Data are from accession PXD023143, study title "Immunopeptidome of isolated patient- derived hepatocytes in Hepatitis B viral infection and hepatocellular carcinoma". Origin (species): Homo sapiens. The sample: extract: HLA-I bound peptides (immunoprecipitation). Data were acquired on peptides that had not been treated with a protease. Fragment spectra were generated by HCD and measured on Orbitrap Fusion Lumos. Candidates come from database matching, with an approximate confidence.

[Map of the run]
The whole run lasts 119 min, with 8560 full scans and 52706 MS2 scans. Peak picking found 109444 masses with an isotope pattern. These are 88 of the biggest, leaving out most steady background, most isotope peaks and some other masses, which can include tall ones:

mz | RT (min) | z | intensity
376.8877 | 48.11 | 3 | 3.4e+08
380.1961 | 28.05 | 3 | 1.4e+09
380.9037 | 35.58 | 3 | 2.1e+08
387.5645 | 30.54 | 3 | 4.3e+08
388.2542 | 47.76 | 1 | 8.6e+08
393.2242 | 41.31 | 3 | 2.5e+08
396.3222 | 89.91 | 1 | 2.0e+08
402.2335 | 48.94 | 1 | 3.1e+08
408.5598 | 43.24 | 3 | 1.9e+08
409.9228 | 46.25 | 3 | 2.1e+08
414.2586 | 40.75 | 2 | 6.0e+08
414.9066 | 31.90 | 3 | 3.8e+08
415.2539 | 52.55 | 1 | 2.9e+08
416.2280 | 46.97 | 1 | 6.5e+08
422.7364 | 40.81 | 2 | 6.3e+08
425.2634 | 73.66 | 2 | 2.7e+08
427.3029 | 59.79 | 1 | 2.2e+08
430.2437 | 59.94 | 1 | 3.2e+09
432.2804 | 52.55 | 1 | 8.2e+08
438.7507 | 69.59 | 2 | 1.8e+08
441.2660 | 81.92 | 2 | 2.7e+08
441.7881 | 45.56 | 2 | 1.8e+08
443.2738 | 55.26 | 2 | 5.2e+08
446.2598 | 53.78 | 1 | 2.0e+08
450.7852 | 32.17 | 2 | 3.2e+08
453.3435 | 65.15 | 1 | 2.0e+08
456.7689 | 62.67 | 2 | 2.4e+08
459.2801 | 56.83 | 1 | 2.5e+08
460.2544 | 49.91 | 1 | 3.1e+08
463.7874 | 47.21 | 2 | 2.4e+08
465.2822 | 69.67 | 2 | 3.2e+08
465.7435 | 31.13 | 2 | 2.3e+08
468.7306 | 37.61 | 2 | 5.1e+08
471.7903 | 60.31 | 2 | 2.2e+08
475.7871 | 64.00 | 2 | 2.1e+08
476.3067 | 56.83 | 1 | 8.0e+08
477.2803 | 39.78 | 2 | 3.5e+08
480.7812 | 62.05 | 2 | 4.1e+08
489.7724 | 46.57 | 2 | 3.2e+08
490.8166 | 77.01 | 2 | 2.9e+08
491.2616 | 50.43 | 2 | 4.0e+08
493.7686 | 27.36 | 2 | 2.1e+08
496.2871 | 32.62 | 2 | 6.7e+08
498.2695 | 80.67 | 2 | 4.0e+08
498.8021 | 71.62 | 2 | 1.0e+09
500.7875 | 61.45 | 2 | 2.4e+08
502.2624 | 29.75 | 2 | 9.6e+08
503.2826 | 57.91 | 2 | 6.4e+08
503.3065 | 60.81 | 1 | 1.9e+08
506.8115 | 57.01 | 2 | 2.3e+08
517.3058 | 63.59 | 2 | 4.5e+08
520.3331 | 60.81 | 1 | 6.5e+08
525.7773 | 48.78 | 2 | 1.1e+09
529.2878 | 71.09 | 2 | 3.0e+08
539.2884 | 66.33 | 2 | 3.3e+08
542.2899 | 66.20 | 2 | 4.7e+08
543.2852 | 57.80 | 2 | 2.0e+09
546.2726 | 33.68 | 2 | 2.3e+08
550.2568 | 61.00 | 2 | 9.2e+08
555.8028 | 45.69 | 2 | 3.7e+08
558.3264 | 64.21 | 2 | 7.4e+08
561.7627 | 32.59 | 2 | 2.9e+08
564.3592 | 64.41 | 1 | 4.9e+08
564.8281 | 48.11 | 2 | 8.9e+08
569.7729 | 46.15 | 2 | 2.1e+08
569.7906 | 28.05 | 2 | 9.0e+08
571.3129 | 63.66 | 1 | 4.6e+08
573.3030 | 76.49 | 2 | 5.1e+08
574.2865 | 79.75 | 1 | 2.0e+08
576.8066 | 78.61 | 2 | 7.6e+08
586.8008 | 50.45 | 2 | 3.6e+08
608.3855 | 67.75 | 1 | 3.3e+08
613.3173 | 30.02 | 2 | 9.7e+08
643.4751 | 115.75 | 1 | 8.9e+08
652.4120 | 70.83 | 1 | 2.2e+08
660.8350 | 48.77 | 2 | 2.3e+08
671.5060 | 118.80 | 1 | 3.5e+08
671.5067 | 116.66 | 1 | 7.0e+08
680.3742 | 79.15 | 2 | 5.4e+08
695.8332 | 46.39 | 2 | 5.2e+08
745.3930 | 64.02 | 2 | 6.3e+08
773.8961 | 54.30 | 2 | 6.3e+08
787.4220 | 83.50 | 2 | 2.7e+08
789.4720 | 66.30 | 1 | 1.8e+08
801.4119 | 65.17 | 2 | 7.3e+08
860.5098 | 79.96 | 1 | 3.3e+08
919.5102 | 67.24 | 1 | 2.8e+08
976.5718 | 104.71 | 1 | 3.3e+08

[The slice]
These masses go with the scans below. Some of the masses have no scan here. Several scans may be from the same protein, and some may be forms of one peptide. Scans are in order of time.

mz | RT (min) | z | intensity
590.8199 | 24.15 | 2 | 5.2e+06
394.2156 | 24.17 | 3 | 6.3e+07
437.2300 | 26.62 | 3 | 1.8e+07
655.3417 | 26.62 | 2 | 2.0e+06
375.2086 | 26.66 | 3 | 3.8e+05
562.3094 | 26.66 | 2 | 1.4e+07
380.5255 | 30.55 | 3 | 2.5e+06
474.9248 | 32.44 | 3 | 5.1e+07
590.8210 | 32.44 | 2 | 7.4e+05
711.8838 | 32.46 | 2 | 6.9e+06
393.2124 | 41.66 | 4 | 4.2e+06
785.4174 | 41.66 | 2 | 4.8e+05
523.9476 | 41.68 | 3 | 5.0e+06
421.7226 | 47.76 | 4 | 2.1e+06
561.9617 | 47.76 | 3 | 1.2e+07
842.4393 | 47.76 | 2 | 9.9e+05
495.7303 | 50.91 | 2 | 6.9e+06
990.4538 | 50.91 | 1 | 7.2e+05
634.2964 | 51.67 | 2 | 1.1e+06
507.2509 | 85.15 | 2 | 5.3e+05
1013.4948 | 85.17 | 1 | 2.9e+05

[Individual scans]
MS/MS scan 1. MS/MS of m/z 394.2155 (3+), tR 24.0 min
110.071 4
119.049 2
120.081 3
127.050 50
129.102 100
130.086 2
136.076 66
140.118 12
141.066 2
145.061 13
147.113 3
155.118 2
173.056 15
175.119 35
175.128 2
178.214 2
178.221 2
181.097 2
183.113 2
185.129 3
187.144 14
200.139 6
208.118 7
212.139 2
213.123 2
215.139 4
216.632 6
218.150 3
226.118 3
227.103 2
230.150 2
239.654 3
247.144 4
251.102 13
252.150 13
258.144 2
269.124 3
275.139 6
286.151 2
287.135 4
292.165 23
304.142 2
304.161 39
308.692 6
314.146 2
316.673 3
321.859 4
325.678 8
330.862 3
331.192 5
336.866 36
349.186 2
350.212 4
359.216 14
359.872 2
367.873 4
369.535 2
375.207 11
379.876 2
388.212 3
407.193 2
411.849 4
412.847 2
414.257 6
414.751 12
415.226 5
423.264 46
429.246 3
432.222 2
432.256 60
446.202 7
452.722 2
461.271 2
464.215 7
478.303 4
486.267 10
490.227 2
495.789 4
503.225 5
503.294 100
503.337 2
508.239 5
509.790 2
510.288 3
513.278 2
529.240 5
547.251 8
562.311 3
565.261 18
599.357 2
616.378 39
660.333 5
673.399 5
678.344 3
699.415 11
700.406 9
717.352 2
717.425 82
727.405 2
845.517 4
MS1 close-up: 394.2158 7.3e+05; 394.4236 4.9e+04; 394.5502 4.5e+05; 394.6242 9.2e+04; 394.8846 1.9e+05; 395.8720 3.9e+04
Candidates, best first: {"GDYKTIAKER": "secure, 99%"}
Annotation: 136.076 [immonium Y], 145.061 [a2], 173.056 [b2], 175.119 [y1], 185.129 [int(IA)], 187.144 [int(TI-CO)], 200.139 [int(AK)], 208.118 [y3-NH3^2+], 212.139 [int(KT-H2O)], 215.139 [int(TI)], 216.632 [y3^2+], 230.150 [int(KT)], 252.150 [y4^2+], 258.144 [int(KE)], 286.151 [y2-H2O], 287.135 [y2-NH3], 292.165 [int(YK)], 304.161 [y2], 308.692 [y5^2+], 336.866 [y8^3+], 350.212 [y6-H2O^2+], 359.216 [y6^2+], 375.207 [y9^3+], 388.212 [precursor-H2O^3+], 407.193 [int(DYK)], 414.257 [y7-H2O^2+], 414.751 [y7-NH3^2+], 415.226 [y3-NH3], 423.264 [y7^2+], 432.256 [y3], 446.202 [b4-H2O], 464.215 [b4], 486.267 [y4-NH3], 495.789 [y8-H2O^2+], 503.294 [y4], 508.239 [int(DYKT)], 547.251 [b5-H2O], 562.311 [y9^2+], 565.261 [b5], 599.357 [y5-NH3], 616.378 [y5], 660.333 [b6-H2O], 678.344 [b6], 699.415 [y6-H2O], 700.406 [y6-NH3], 717.425 [y6], 845.517 [y7]

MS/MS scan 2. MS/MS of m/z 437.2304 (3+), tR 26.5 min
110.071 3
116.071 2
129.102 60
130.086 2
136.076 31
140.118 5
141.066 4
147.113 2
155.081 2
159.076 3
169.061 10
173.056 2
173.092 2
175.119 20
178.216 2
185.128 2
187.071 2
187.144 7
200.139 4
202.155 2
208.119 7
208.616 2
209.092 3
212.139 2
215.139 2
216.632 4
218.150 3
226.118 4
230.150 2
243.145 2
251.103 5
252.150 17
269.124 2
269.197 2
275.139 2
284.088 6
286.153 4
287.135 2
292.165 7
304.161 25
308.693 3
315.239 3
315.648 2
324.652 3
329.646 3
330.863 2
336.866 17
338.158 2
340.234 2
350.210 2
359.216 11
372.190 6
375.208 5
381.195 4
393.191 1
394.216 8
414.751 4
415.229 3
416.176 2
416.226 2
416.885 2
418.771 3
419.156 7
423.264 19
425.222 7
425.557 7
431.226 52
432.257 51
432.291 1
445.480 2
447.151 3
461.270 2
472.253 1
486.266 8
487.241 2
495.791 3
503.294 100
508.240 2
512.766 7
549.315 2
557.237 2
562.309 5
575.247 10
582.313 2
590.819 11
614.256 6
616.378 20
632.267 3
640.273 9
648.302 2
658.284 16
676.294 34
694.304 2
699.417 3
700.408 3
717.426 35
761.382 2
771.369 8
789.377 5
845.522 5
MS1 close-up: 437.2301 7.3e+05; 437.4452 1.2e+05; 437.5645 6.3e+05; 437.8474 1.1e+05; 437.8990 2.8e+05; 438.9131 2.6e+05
Against scan 1, the neutral mass is about 129.04 Da heavier. Recurring here: that scan's y5^2+, y6, y6^2+, y7, y7^2+, y8^3+, y9^2+ and y9^3+. Moved by the same mass: scan 1's b5 to 694.304 (b6 here).
Candidates, best first: {"EGDYKTIAKER": "secure, 99%"}
Annotation: 136.076 [immonium Y], 159.076 [a2], 169.061 [b2-H2O], 173.056 [int(GD)], 175.119 [y1], 185.128 [int(IA)], 187.071 [b2], 187.144 [int(TI-CO)], 200.139 [int(AK)], 202.155 [int(KT-CO)], 208.119 [y3-NH3^2+], 212.139 [int(KT-H2O)], 215.139 [int(TI)], 216.632 [y3^2+], 230.150 [int(KT)], 243.145 [y4-H2O^2+], 252.150 [y4^2+], 284.088 [b3-H2O], 286.153 [y2-H2O], 287.135 [y2-NH3], 292.165 [int(YK)], 304.161 [y2], 308.693 [y5^2+], 336.866 [y8^3+], 350.210 [y6-H2O^2+], 359.216 [y6^2+], 375.208 [y9^3+], 394.216 [y10^3+], 414.751 [y7-NH3^2+], 415.229 [y3-NH3], 423.264 [y7^2+], 431.226 [precursor-H2O^3+], 432.257 [y3], 447.151 [b4-H2O], 486.266 [y4-NH3], 495.791 [y8-H2O^2+], 503.294 [y4], 508.240 [int(DYKT)], 562.309 [y9^2+], 575.247 [b5-H2O], 590.819 [y10^2+], 616.378 [y5], 676.294 [b6-H2O], 694.304 [b6], 699.417 [y6-H2O], 717.426 [y6], 789.377 [b7-H2O], 845.522 [y7]

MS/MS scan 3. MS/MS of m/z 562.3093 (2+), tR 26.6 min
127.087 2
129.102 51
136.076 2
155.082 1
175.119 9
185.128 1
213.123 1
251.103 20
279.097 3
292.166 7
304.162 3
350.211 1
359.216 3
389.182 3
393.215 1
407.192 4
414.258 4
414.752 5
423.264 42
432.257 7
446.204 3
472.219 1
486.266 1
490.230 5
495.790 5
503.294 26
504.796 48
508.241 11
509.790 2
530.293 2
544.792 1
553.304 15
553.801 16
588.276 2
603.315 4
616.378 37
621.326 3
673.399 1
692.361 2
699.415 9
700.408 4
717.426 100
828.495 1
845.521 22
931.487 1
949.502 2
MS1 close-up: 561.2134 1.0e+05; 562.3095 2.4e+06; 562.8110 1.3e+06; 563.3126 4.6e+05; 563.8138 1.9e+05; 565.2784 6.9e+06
Compared with scan 1, the neutral mass is about 57.02 Da lighter. Recurring here: that scan's y2, y3, y4, y5, y6, y6^2+, y7 and y7^2+. Shifted by that mass: scan 1's b4 to 407.192 (b3 here), b5 to 508.241 (b4 here), b6 to 621.326 (b5 here).
Candidates, best first: {"DYKTIAKER": "secure, 99%"}
Annotation: 136.076 [immonium Y], 175.119 [y1], 185.128 [int(IA)], 251.103 [a2], 279.097 [b2], 292.166 [int(YK)], 304.162 [y2], 350.211 [y6-H2O^2+], 359.216 [y6^2+], 389.182 [b3-H2O], 393.215 [int(YKT)], 407.192 [b3], 414.258 [y7-H2O^2+], 414.752 [y7-NH3^2+], 423.264 [y7^2+], 432.257 [y3], 486.266 [y4-NH3], 490.230 [b4-H2O], 495.790 [y8-H2O^2+], 503.294 [y4], 504.796 [y8^2+], 508.241 [b4], 553.304 [precursor-H2O^2+], 553.801 [precursor-NH3^2+], 603.315 [b5-H2O], 616.378 [y5], 621.326 [b5], 692.361 [b6], 699.415 [y6-H2O], 717.426 [y6], 828.495 [y7-NH3], 845.521 [y7], 931.487 [b8-H2O], 949.502 [b8]

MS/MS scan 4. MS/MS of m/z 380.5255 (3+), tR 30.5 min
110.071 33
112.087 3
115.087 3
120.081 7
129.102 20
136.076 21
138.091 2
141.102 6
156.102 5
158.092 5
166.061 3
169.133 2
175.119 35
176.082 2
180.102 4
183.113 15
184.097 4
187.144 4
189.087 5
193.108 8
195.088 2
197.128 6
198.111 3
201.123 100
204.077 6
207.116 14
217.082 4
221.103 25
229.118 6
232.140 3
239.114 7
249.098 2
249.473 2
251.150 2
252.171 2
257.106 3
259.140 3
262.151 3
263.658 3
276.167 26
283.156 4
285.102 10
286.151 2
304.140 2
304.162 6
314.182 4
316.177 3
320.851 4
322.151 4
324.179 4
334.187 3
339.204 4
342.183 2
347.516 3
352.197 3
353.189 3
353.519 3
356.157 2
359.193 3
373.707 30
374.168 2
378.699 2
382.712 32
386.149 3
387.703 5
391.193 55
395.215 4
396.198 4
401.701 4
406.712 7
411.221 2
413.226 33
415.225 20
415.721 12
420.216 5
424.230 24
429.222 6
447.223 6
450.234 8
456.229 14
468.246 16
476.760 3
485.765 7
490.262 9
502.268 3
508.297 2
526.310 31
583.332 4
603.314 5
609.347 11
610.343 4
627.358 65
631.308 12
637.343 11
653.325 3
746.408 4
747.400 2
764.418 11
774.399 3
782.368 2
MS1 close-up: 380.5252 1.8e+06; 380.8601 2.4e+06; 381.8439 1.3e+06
Candidates, best first: {"DLM[Oxidation]HTLHTR": "secure, 99%"}
Annotation: 110.071 [immonium H], 112.087 [immonium R-NH3], 158.092 [y1-NH3], 175.119 [y1], 198.111 [y3-H2O^2+], 201.123 [a2], 207.116 [y3^2+], 221.103 [int(HT-H2O)], 229.118 [b2], 239.114 [int(HT)], 251.150 [int(LH)], 257.106 [int(M[Oxidation]H-CO)], 259.140 [y2-NH3], 263.658 [y4^2+], 276.167 [y2], 285.102 [int(M[Oxidation]H)], 314.182 [y5^2+], 334.187 [int(HTL-H2O)], 342.183 [y8^3+], 352.197 [int(HTL)], 359.193 [precursor-CH4SO^3+], 373.707 [y6-H2O^2+], 382.712 [y6^2+], 386.149 [int(M[Oxidation]HT)], 395.215 [y3-H2O], 396.198 [y3-NH3], 413.226 [y3], 424.230 [y7-CH4SO^2+], 447.223 [y7-H2O^2+], 456.229 [y7^2+], 508.297 [y4-H2O], 526.310 [y4], 609.347 [y5-H2O], 627.358 [y5], 746.408 [y6-H2O], 764.418 [y6]

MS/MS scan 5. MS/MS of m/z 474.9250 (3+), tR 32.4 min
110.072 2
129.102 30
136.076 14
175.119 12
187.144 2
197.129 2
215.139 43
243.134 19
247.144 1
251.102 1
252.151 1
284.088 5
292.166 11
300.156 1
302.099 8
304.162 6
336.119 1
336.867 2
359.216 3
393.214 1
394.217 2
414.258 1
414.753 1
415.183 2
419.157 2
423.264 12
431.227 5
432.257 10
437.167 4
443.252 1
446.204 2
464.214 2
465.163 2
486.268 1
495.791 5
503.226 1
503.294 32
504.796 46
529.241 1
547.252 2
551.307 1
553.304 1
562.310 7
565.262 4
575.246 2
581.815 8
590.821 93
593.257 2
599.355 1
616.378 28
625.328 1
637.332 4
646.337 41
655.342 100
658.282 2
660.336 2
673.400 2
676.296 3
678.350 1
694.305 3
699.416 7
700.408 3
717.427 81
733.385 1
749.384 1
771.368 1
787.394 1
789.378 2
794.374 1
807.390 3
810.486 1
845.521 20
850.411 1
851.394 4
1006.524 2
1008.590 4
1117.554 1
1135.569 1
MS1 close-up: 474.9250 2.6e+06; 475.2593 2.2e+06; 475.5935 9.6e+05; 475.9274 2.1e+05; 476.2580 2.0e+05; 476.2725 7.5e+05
Relative to scan 2, this peptide measures about 113.08 Da heavier. Recurring here: scan 2's y5, y6, y6^2+, y7, y7^2+, y9^2+, y10^2+ and y10^3+. Shifted by that mass: that scan's b2 to 300.156 (b3 here), b6 to 807.390 (b7 here).
Candidates, best first: {"IEGDYKTIAKER": "secure, 99%"}
Annotation: 136.076 [immonium Y], 175.119 [y1], 215.139 [a2], 243.134 [b2], 252.151 [y4^2+], 284.088 [int(EGD-H2O)], 292.166 [int(YK)], 300.156 [b3], 302.099 [int(EGD)], 304.162 [y2], 336.119 [int(GDY)], 359.216 [y6^2+], 393.214 [int(YKT)], 394.217 [y10^3+], 414.258 [y7-H2O^2+], 414.753 [y7-NH3^2+], 415.183 [b4], 423.264 [y7^2+], 432.257 [y3], 464.214 [int(GDYK)], 465.163 [int(EGDY)], 486.268 [y4-NH3], 495.791 [y8-H2O^2+], 503.294 [y4], 504.796 [y8^2+], 551.307 [b10-H2O^2+], 553.304 [y9-H2O^2+], 562.310 [y9^2+], 581.815 [y10-H2O^2+], 590.821 [y10^2+], 599.355 [y5-NH3], 616.378 [y5], 646.337 [y11-H2O^2+], 655.342 [y11^2+], 699.416 [y6-H2O], 717.427 [y6], 789.378 [b7-H2O], 807.390 [b7], 845.521 [y7], 1008.590 [y8]

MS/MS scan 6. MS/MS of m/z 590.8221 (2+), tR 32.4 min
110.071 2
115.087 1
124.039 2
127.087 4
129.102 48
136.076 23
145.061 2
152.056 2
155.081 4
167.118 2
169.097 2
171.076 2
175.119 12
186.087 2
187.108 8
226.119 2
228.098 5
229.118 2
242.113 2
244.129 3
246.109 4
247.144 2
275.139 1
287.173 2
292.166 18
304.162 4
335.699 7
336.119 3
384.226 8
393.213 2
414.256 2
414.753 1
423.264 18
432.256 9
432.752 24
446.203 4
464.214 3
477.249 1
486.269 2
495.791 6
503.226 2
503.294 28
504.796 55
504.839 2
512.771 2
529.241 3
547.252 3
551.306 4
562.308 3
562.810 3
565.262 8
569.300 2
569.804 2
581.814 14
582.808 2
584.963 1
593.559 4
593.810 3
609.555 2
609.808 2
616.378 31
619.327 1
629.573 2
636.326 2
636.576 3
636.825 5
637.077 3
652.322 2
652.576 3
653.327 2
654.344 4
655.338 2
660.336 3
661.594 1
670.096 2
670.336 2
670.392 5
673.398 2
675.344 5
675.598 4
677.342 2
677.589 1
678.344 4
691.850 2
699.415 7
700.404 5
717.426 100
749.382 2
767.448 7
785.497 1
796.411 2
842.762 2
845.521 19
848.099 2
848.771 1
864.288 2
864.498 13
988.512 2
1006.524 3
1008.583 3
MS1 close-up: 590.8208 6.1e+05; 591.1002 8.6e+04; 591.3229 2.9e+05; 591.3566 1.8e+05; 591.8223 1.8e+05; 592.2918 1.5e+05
The same neutral mass as scan 1, in a different charge state, but 8 min later. Recurring here: scan 1's y2, y3, y4, y5, y6, y7, y7^2+ and y9^2+.
Candidates, best first: {"GDYKTIAKER": "secure, 99%"}
Annotation: 136.076 [immonium Y], 145.061 [a2], 175.119 [y1], 292.166 [int(YK)], 304.162 [y2], 336.119 [b3], 393.213 [int(YKT)], 414.256 [y7-H2O^2+], 414.753 [y7-NH3^2+], 423.264 [y7^2+], 432.256 [y3], 446.203 [b4-H2O], 464.214 [b4], 486.269 [y4-NH3], 495.791 [y8-H2O^2+], 503.294 [y4], 504.796 [y8^2+], 547.252 [b5-H2O], 562.308 [y9^2+], 562.810 [y9^2+ 13C], 565.262 [b5], 581.814 [precursor-H2O^2+], 616.378 [y5], 660.336 [b6-H2O], 678.344 [b6], 699.415 [y6-H2O], 700.404 [y6-NH3], 717.426 [y6], 749.382 [b7], 845.521 [y7], 988.512 [b9-H2O], 1006.524 [b9], 1008.583 [y8]

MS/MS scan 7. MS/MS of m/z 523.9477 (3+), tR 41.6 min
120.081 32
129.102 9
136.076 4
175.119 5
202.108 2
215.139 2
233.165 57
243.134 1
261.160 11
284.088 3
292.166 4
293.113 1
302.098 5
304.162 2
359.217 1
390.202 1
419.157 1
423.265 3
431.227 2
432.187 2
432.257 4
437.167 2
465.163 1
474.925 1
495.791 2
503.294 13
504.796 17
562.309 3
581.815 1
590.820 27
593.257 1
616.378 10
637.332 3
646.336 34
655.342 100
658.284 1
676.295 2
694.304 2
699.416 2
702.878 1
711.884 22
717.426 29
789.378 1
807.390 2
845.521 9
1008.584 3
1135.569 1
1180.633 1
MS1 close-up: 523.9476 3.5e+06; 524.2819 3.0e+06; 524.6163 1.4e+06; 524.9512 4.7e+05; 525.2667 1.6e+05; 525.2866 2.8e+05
Relative to scan 5, the neutral mass is about 147.07 Da heavier. Shared peaks include scan 5's y6^2+, y7, y7^2+, y8, y8^2+, y9^2+, y10^2+ and y11^2+. Moved by the same mass: that scan's b2 to 390.202 (b3 here).
Candidates, best first: {"FIEGDYKTIAKER": "secure, 99%"}
Annotation: 120.081 [immonium F], 136.076 [immonium Y], 175.119 [y1], 215.139 [int(TI)], 233.165 [a2], 243.134 [int(IE)], 261.160 [b2], 284.088 [int(EGD-H2O)], 292.166 [int(YK)], 302.098 [int(EGD)], 304.162 [y2], 359.217 [y6^2+], 390.202 [b3], 423.265 [y7^2+], 432.257 [y3], 465.163 [int(EGDY)], 474.925 [y12^3+], 495.791 [y8-H2O^2+], 503.294 [y4], 504.796 [y8^2+], 562.309 [y9^2+], 581.815 [y10-H2O^2+], 590.820 [y10^2+], 616.378 [y5], 646.336 [y11-H2O^2+], 655.342 [y11^2+], 699.416 [y6-H2O], 702.878 [y12-H2O^2+], 711.884 [y12^2+], 717.426 [y6], 845.521 [y7], 1008.584 [y8], 1180.633 [y10]

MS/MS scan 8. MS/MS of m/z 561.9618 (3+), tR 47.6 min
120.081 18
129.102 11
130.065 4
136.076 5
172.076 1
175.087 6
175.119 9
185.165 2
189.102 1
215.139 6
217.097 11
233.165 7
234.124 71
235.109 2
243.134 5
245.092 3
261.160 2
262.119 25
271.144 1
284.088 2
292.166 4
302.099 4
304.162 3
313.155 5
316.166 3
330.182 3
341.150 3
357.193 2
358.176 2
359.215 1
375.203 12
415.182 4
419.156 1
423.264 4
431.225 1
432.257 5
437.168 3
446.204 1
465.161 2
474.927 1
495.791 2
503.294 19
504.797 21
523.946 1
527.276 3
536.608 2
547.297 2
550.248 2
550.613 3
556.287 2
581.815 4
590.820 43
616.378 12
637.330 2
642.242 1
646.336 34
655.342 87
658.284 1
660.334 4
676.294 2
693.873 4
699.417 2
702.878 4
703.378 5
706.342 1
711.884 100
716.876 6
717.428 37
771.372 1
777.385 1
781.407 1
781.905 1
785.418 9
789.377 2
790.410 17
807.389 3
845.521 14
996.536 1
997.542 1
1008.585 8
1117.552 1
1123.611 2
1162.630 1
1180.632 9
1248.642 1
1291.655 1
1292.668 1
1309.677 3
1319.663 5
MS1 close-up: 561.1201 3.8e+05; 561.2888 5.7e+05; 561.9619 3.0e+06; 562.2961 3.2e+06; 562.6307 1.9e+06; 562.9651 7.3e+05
Compared with scan 7, this peptide measures about 114.04 Da heavier. Recurring here: scan 7's y7^2+, y8, y8^2+, y10, y10^2+, y11^2+, y12^2+ and y12^3+. Moved by the same mass: that scan's b2 to 375.203 (b3 here).
Candidates, best first: {"NFIEGDYKTIAKER": "secure, 99%"}
Annotation: 120.081 [immonium F], 136.076 [immonium Y], 175.119 [y1], 215.139 [int(TI)], 233.165 [int(FI-CO)], 234.124 [a2], 243.134 [int(IE)], 245.092 [b2-NH3], 261.160 [int(FI)], 262.119 [b2], 284.088 [int(EGD-H2O)], 292.166 [int(YK)], 302.099 [int(EGD)], 304.162 [y2], 357.193 [b3-H2O], 358.176 [b3-NH3], 359.215 [y6^2+], 375.203 [b3], 415.182 [int(IEGD)], 423.264 [y7^2+], 432.257 [y3], 465.161 [int(EGDY)], 474.927 [y12^3+], 495.791 [y8-H2O^2+], 503.294 [y4], 504.797 [y8^2+], 523.946 [y13^3+], 556.287 [precursor-NH3^3+], 581.815 [y10-H2O^2+], 590.820 [y10^2+], 616.378 [y5], 646.336 [y11-H2O^2+], 655.342 [y11^2+], 658.284 [b6-H2O], 676.294 [b6], 699.417 [y6-H2O], 702.878 [y12-H2O^2+], 703.378 [y12-H2O^2+ 13C], 711.884 [y12^2+], 717.428 [y6], 785.418 [y13^2+], 845.521 [y7], 1008.585 [y8], 1123.611 [y9], 1162.630 [y10-H2O], 1180.632 [y10], 1291.655 [y11-H2O], 1292.668 [y11-H2O 13C], 1309.677 [y11]

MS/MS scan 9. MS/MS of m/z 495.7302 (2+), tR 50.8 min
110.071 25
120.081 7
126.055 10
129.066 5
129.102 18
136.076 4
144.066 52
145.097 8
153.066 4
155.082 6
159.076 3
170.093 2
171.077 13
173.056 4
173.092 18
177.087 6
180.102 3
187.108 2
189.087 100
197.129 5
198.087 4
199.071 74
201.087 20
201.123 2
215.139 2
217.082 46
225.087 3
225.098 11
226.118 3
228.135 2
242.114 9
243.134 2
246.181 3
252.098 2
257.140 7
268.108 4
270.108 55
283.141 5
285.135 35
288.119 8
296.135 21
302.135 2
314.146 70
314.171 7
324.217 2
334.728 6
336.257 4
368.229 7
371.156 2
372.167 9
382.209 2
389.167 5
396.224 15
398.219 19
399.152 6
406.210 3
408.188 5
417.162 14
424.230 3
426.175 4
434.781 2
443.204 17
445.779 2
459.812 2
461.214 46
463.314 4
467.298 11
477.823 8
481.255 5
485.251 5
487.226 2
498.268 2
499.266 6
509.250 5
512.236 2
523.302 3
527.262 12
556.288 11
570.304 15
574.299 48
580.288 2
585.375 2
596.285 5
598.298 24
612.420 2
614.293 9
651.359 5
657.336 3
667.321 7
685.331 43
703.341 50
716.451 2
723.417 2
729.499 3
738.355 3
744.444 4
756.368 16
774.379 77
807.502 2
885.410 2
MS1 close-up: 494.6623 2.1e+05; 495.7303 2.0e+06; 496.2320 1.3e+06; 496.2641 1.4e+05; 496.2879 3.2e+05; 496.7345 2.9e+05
Candidates, best first: {"DTAEIFHSA": "secure, 99%"}
Annotation: 110.071 [immonium H], 120.081 [immonium F], 145.097 [int(TA-CO)], 155.082 [int(TA-H2O)], 159.076 [y2-H2O], 173.092 [int(TA)], 177.087 [y2], 189.087 [a2], 199.071 [b2-H2O], 201.087 [int(AE)], 215.139 [int(EI-CO)], 217.082 [b2], 225.098 [int(HS)], 243.134 [int(EI)], 257.140 [int(FH-CO)], 270.108 [b3-H2O], 285.135 [int(FH)], 288.119 [b3], 296.135 [y3-H2O], 302.135 [int(TAE)], 314.146 [y3], 314.171 [int(AEI)], 372.167 [int(FHS)], 389.167 [a4], 398.219 [int(IFH)], 399.152 [b4-H2O], 417.162 [b4], 443.204 [y4-H2O], 461.214 [y4], 485.251 [int(IFHS)], 512.236 [b5-H2O], 527.262 [int(EIFH)], 556.288 [y5-H2O], 574.299 [y5], 685.331 [y6-H2O], 703.341 [y6], 756.368 [y7-H2O], 774.379 [y7]

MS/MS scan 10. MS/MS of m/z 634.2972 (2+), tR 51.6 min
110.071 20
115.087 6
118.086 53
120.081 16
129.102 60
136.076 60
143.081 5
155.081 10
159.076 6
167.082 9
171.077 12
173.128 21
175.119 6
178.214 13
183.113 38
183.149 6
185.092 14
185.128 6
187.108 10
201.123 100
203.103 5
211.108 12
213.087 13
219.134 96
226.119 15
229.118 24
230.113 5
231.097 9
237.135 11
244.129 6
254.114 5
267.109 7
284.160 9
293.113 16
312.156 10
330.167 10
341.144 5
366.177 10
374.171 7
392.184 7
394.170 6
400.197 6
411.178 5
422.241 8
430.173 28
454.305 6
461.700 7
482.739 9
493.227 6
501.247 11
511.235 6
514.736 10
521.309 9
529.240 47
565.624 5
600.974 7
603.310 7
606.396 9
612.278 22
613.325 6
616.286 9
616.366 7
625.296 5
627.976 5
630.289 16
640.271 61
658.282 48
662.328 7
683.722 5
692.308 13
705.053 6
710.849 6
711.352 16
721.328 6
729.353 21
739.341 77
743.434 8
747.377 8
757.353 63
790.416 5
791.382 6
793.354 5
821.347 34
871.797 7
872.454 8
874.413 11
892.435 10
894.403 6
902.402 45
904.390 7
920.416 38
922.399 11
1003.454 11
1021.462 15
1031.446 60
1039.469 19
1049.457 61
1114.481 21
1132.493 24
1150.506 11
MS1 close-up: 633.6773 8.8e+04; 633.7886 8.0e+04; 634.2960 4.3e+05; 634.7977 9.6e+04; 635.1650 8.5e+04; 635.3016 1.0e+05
Candidates, best first: {"EVYEHVYETV": "secure, 99%"}
Annotation: 110.071 [immonium H], 118.086 [y1], 136.076 [immonium Y], 201.123 [a2], 203.103 [int(ET-CO)], 211.108 [b2-H2O], 213.087 [int(ET-H2O)], 219.134 [y2], 229.118 [b2], 231.097 [int(ET)], 237.135 [int(HV)], 267.109 [int(EH)], 293.113 [int(YE)], 330.167 [y3-H2O], 366.177 [int(EHV)], 374.171 [b3-H2O], 392.184 [b3], 400.197 [int(HVY)], 430.173 [int(YEH)], 493.227 [y4-H2O], 511.235 [y4], 529.240 [int(VYEH)], 625.296 [precursor-H2O^2+], 630.289 [a5], 640.271 [b5-H2O], 658.282 [b5], 729.353 [y6-H2O], 739.341 [b6-H2O], 757.353 [b6], 902.402 [b7-H2O], 920.416 [b7], 1021.462 [y8-H2O], 1031.446 [b8-H2O], 1039.469 [y8], 1049.457 [b8], 1132.493 [b9-H2O], 1150.506 [b9]

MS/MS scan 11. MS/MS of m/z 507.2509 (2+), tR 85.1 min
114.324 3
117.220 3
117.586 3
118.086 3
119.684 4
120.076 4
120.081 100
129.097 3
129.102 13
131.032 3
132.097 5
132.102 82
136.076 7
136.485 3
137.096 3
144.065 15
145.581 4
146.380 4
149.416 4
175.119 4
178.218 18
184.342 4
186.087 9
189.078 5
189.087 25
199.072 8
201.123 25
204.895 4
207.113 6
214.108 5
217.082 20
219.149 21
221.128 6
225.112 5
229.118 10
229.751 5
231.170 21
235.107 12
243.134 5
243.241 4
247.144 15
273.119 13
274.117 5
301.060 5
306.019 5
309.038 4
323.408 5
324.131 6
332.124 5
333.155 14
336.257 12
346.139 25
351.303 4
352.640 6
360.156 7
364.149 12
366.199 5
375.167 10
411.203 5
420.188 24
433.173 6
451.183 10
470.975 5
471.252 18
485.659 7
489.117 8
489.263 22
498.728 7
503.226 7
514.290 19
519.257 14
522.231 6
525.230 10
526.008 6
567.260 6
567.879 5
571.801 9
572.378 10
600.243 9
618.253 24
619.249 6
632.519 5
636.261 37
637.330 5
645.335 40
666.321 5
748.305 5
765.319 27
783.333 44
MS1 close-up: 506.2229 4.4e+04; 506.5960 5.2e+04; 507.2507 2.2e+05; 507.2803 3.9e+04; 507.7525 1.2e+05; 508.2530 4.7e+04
Candidates, best first: {"DTFSGQFVL": "secure, 99%"}
Annotation: 120.081 [immonium F], 132.102 [y1], 186.087 [int(GQ)], 189.087 [a2], 199.072 [b2-H2O], 207.113 [int(FS-CO)], 217.082 [b2], 219.149 [int(FV-CO)], 231.170 [y2], 235.107 [int(FS)], 247.144 [int(FV)], 273.119 [int(SGQ)], 333.155 [int(GQF)], 346.139 [b3-H2O], 364.149 [b3], 420.188 [int(FSGQ)], 433.173 [b4-H2O], 451.183 [b4], 618.253 [b6-H2O], 636.261 [b6], 765.319 [b7-H2O], 783.333 [b7]

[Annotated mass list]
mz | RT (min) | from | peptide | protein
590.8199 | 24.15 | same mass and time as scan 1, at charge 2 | GDYKTIAKER | SH3GLB1
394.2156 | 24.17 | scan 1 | GDYKTIAKER | SH3GLB1
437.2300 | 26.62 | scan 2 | EGDYKTIAKER | SH3GLB1
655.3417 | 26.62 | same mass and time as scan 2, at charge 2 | EGDYKTIAKER | SH3GLB1
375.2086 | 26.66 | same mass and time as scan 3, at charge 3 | DYKTIAKER | SH3GLB1
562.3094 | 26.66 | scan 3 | DYKTIAKER | SH3GLB1
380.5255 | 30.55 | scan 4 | DLM[Oxidation]HTLHTR | GBF1
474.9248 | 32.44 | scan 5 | IEGDYKTIAKER | SH3GLB1
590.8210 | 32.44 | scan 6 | GDYKTIAKER | SH3GLB1
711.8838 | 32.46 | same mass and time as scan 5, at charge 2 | IEGDYKTIAKER | SH3GLB1
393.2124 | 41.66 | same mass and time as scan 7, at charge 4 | FIEGDYKTIAKER | SH3GLB1
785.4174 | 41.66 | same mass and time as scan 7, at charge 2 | FIEGDYKTIAKER | SH3GLB1
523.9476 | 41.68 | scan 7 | FIEGDYKTIAKER | SH3GLB1
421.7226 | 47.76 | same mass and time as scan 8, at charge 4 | NFIEGDYKTIAKER | SH3GLB1
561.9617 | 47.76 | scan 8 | NFIEGDYKTIAKER | SH3GLB1
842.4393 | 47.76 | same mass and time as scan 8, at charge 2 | NFIEGDYKTIAKER | SH3GLB1
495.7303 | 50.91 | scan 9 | DTAEIFHSA | GBF1
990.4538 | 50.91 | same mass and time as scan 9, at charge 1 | DTAEIFHSA | GBF1
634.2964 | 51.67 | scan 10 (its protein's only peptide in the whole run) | EVYEHVYETV | LIN7C (rests on one peptide)
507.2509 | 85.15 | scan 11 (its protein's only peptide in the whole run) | DTFSGQFVL | MORN1 (rests on one peptide)
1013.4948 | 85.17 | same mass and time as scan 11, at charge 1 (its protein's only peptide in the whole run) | DTFSGQFVL | MORN1 (rests on one peptide)

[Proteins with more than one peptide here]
- Scans 1, 2, 3, 5, 6, 7 and 8: 6 peptides of Endophilin-B1 (SH3GLB1, Q9Y371). These scans cover residues 149-162 of its 365 residues.
- Scans 4 and 9: 2 peptides of Golgi-specific brefeldin A-resistance guanine nucleotide exchange factor 1 (GBF1, Q92538). These scans cover residues 1501-1509 and 1680-1688 of its 1860 residues.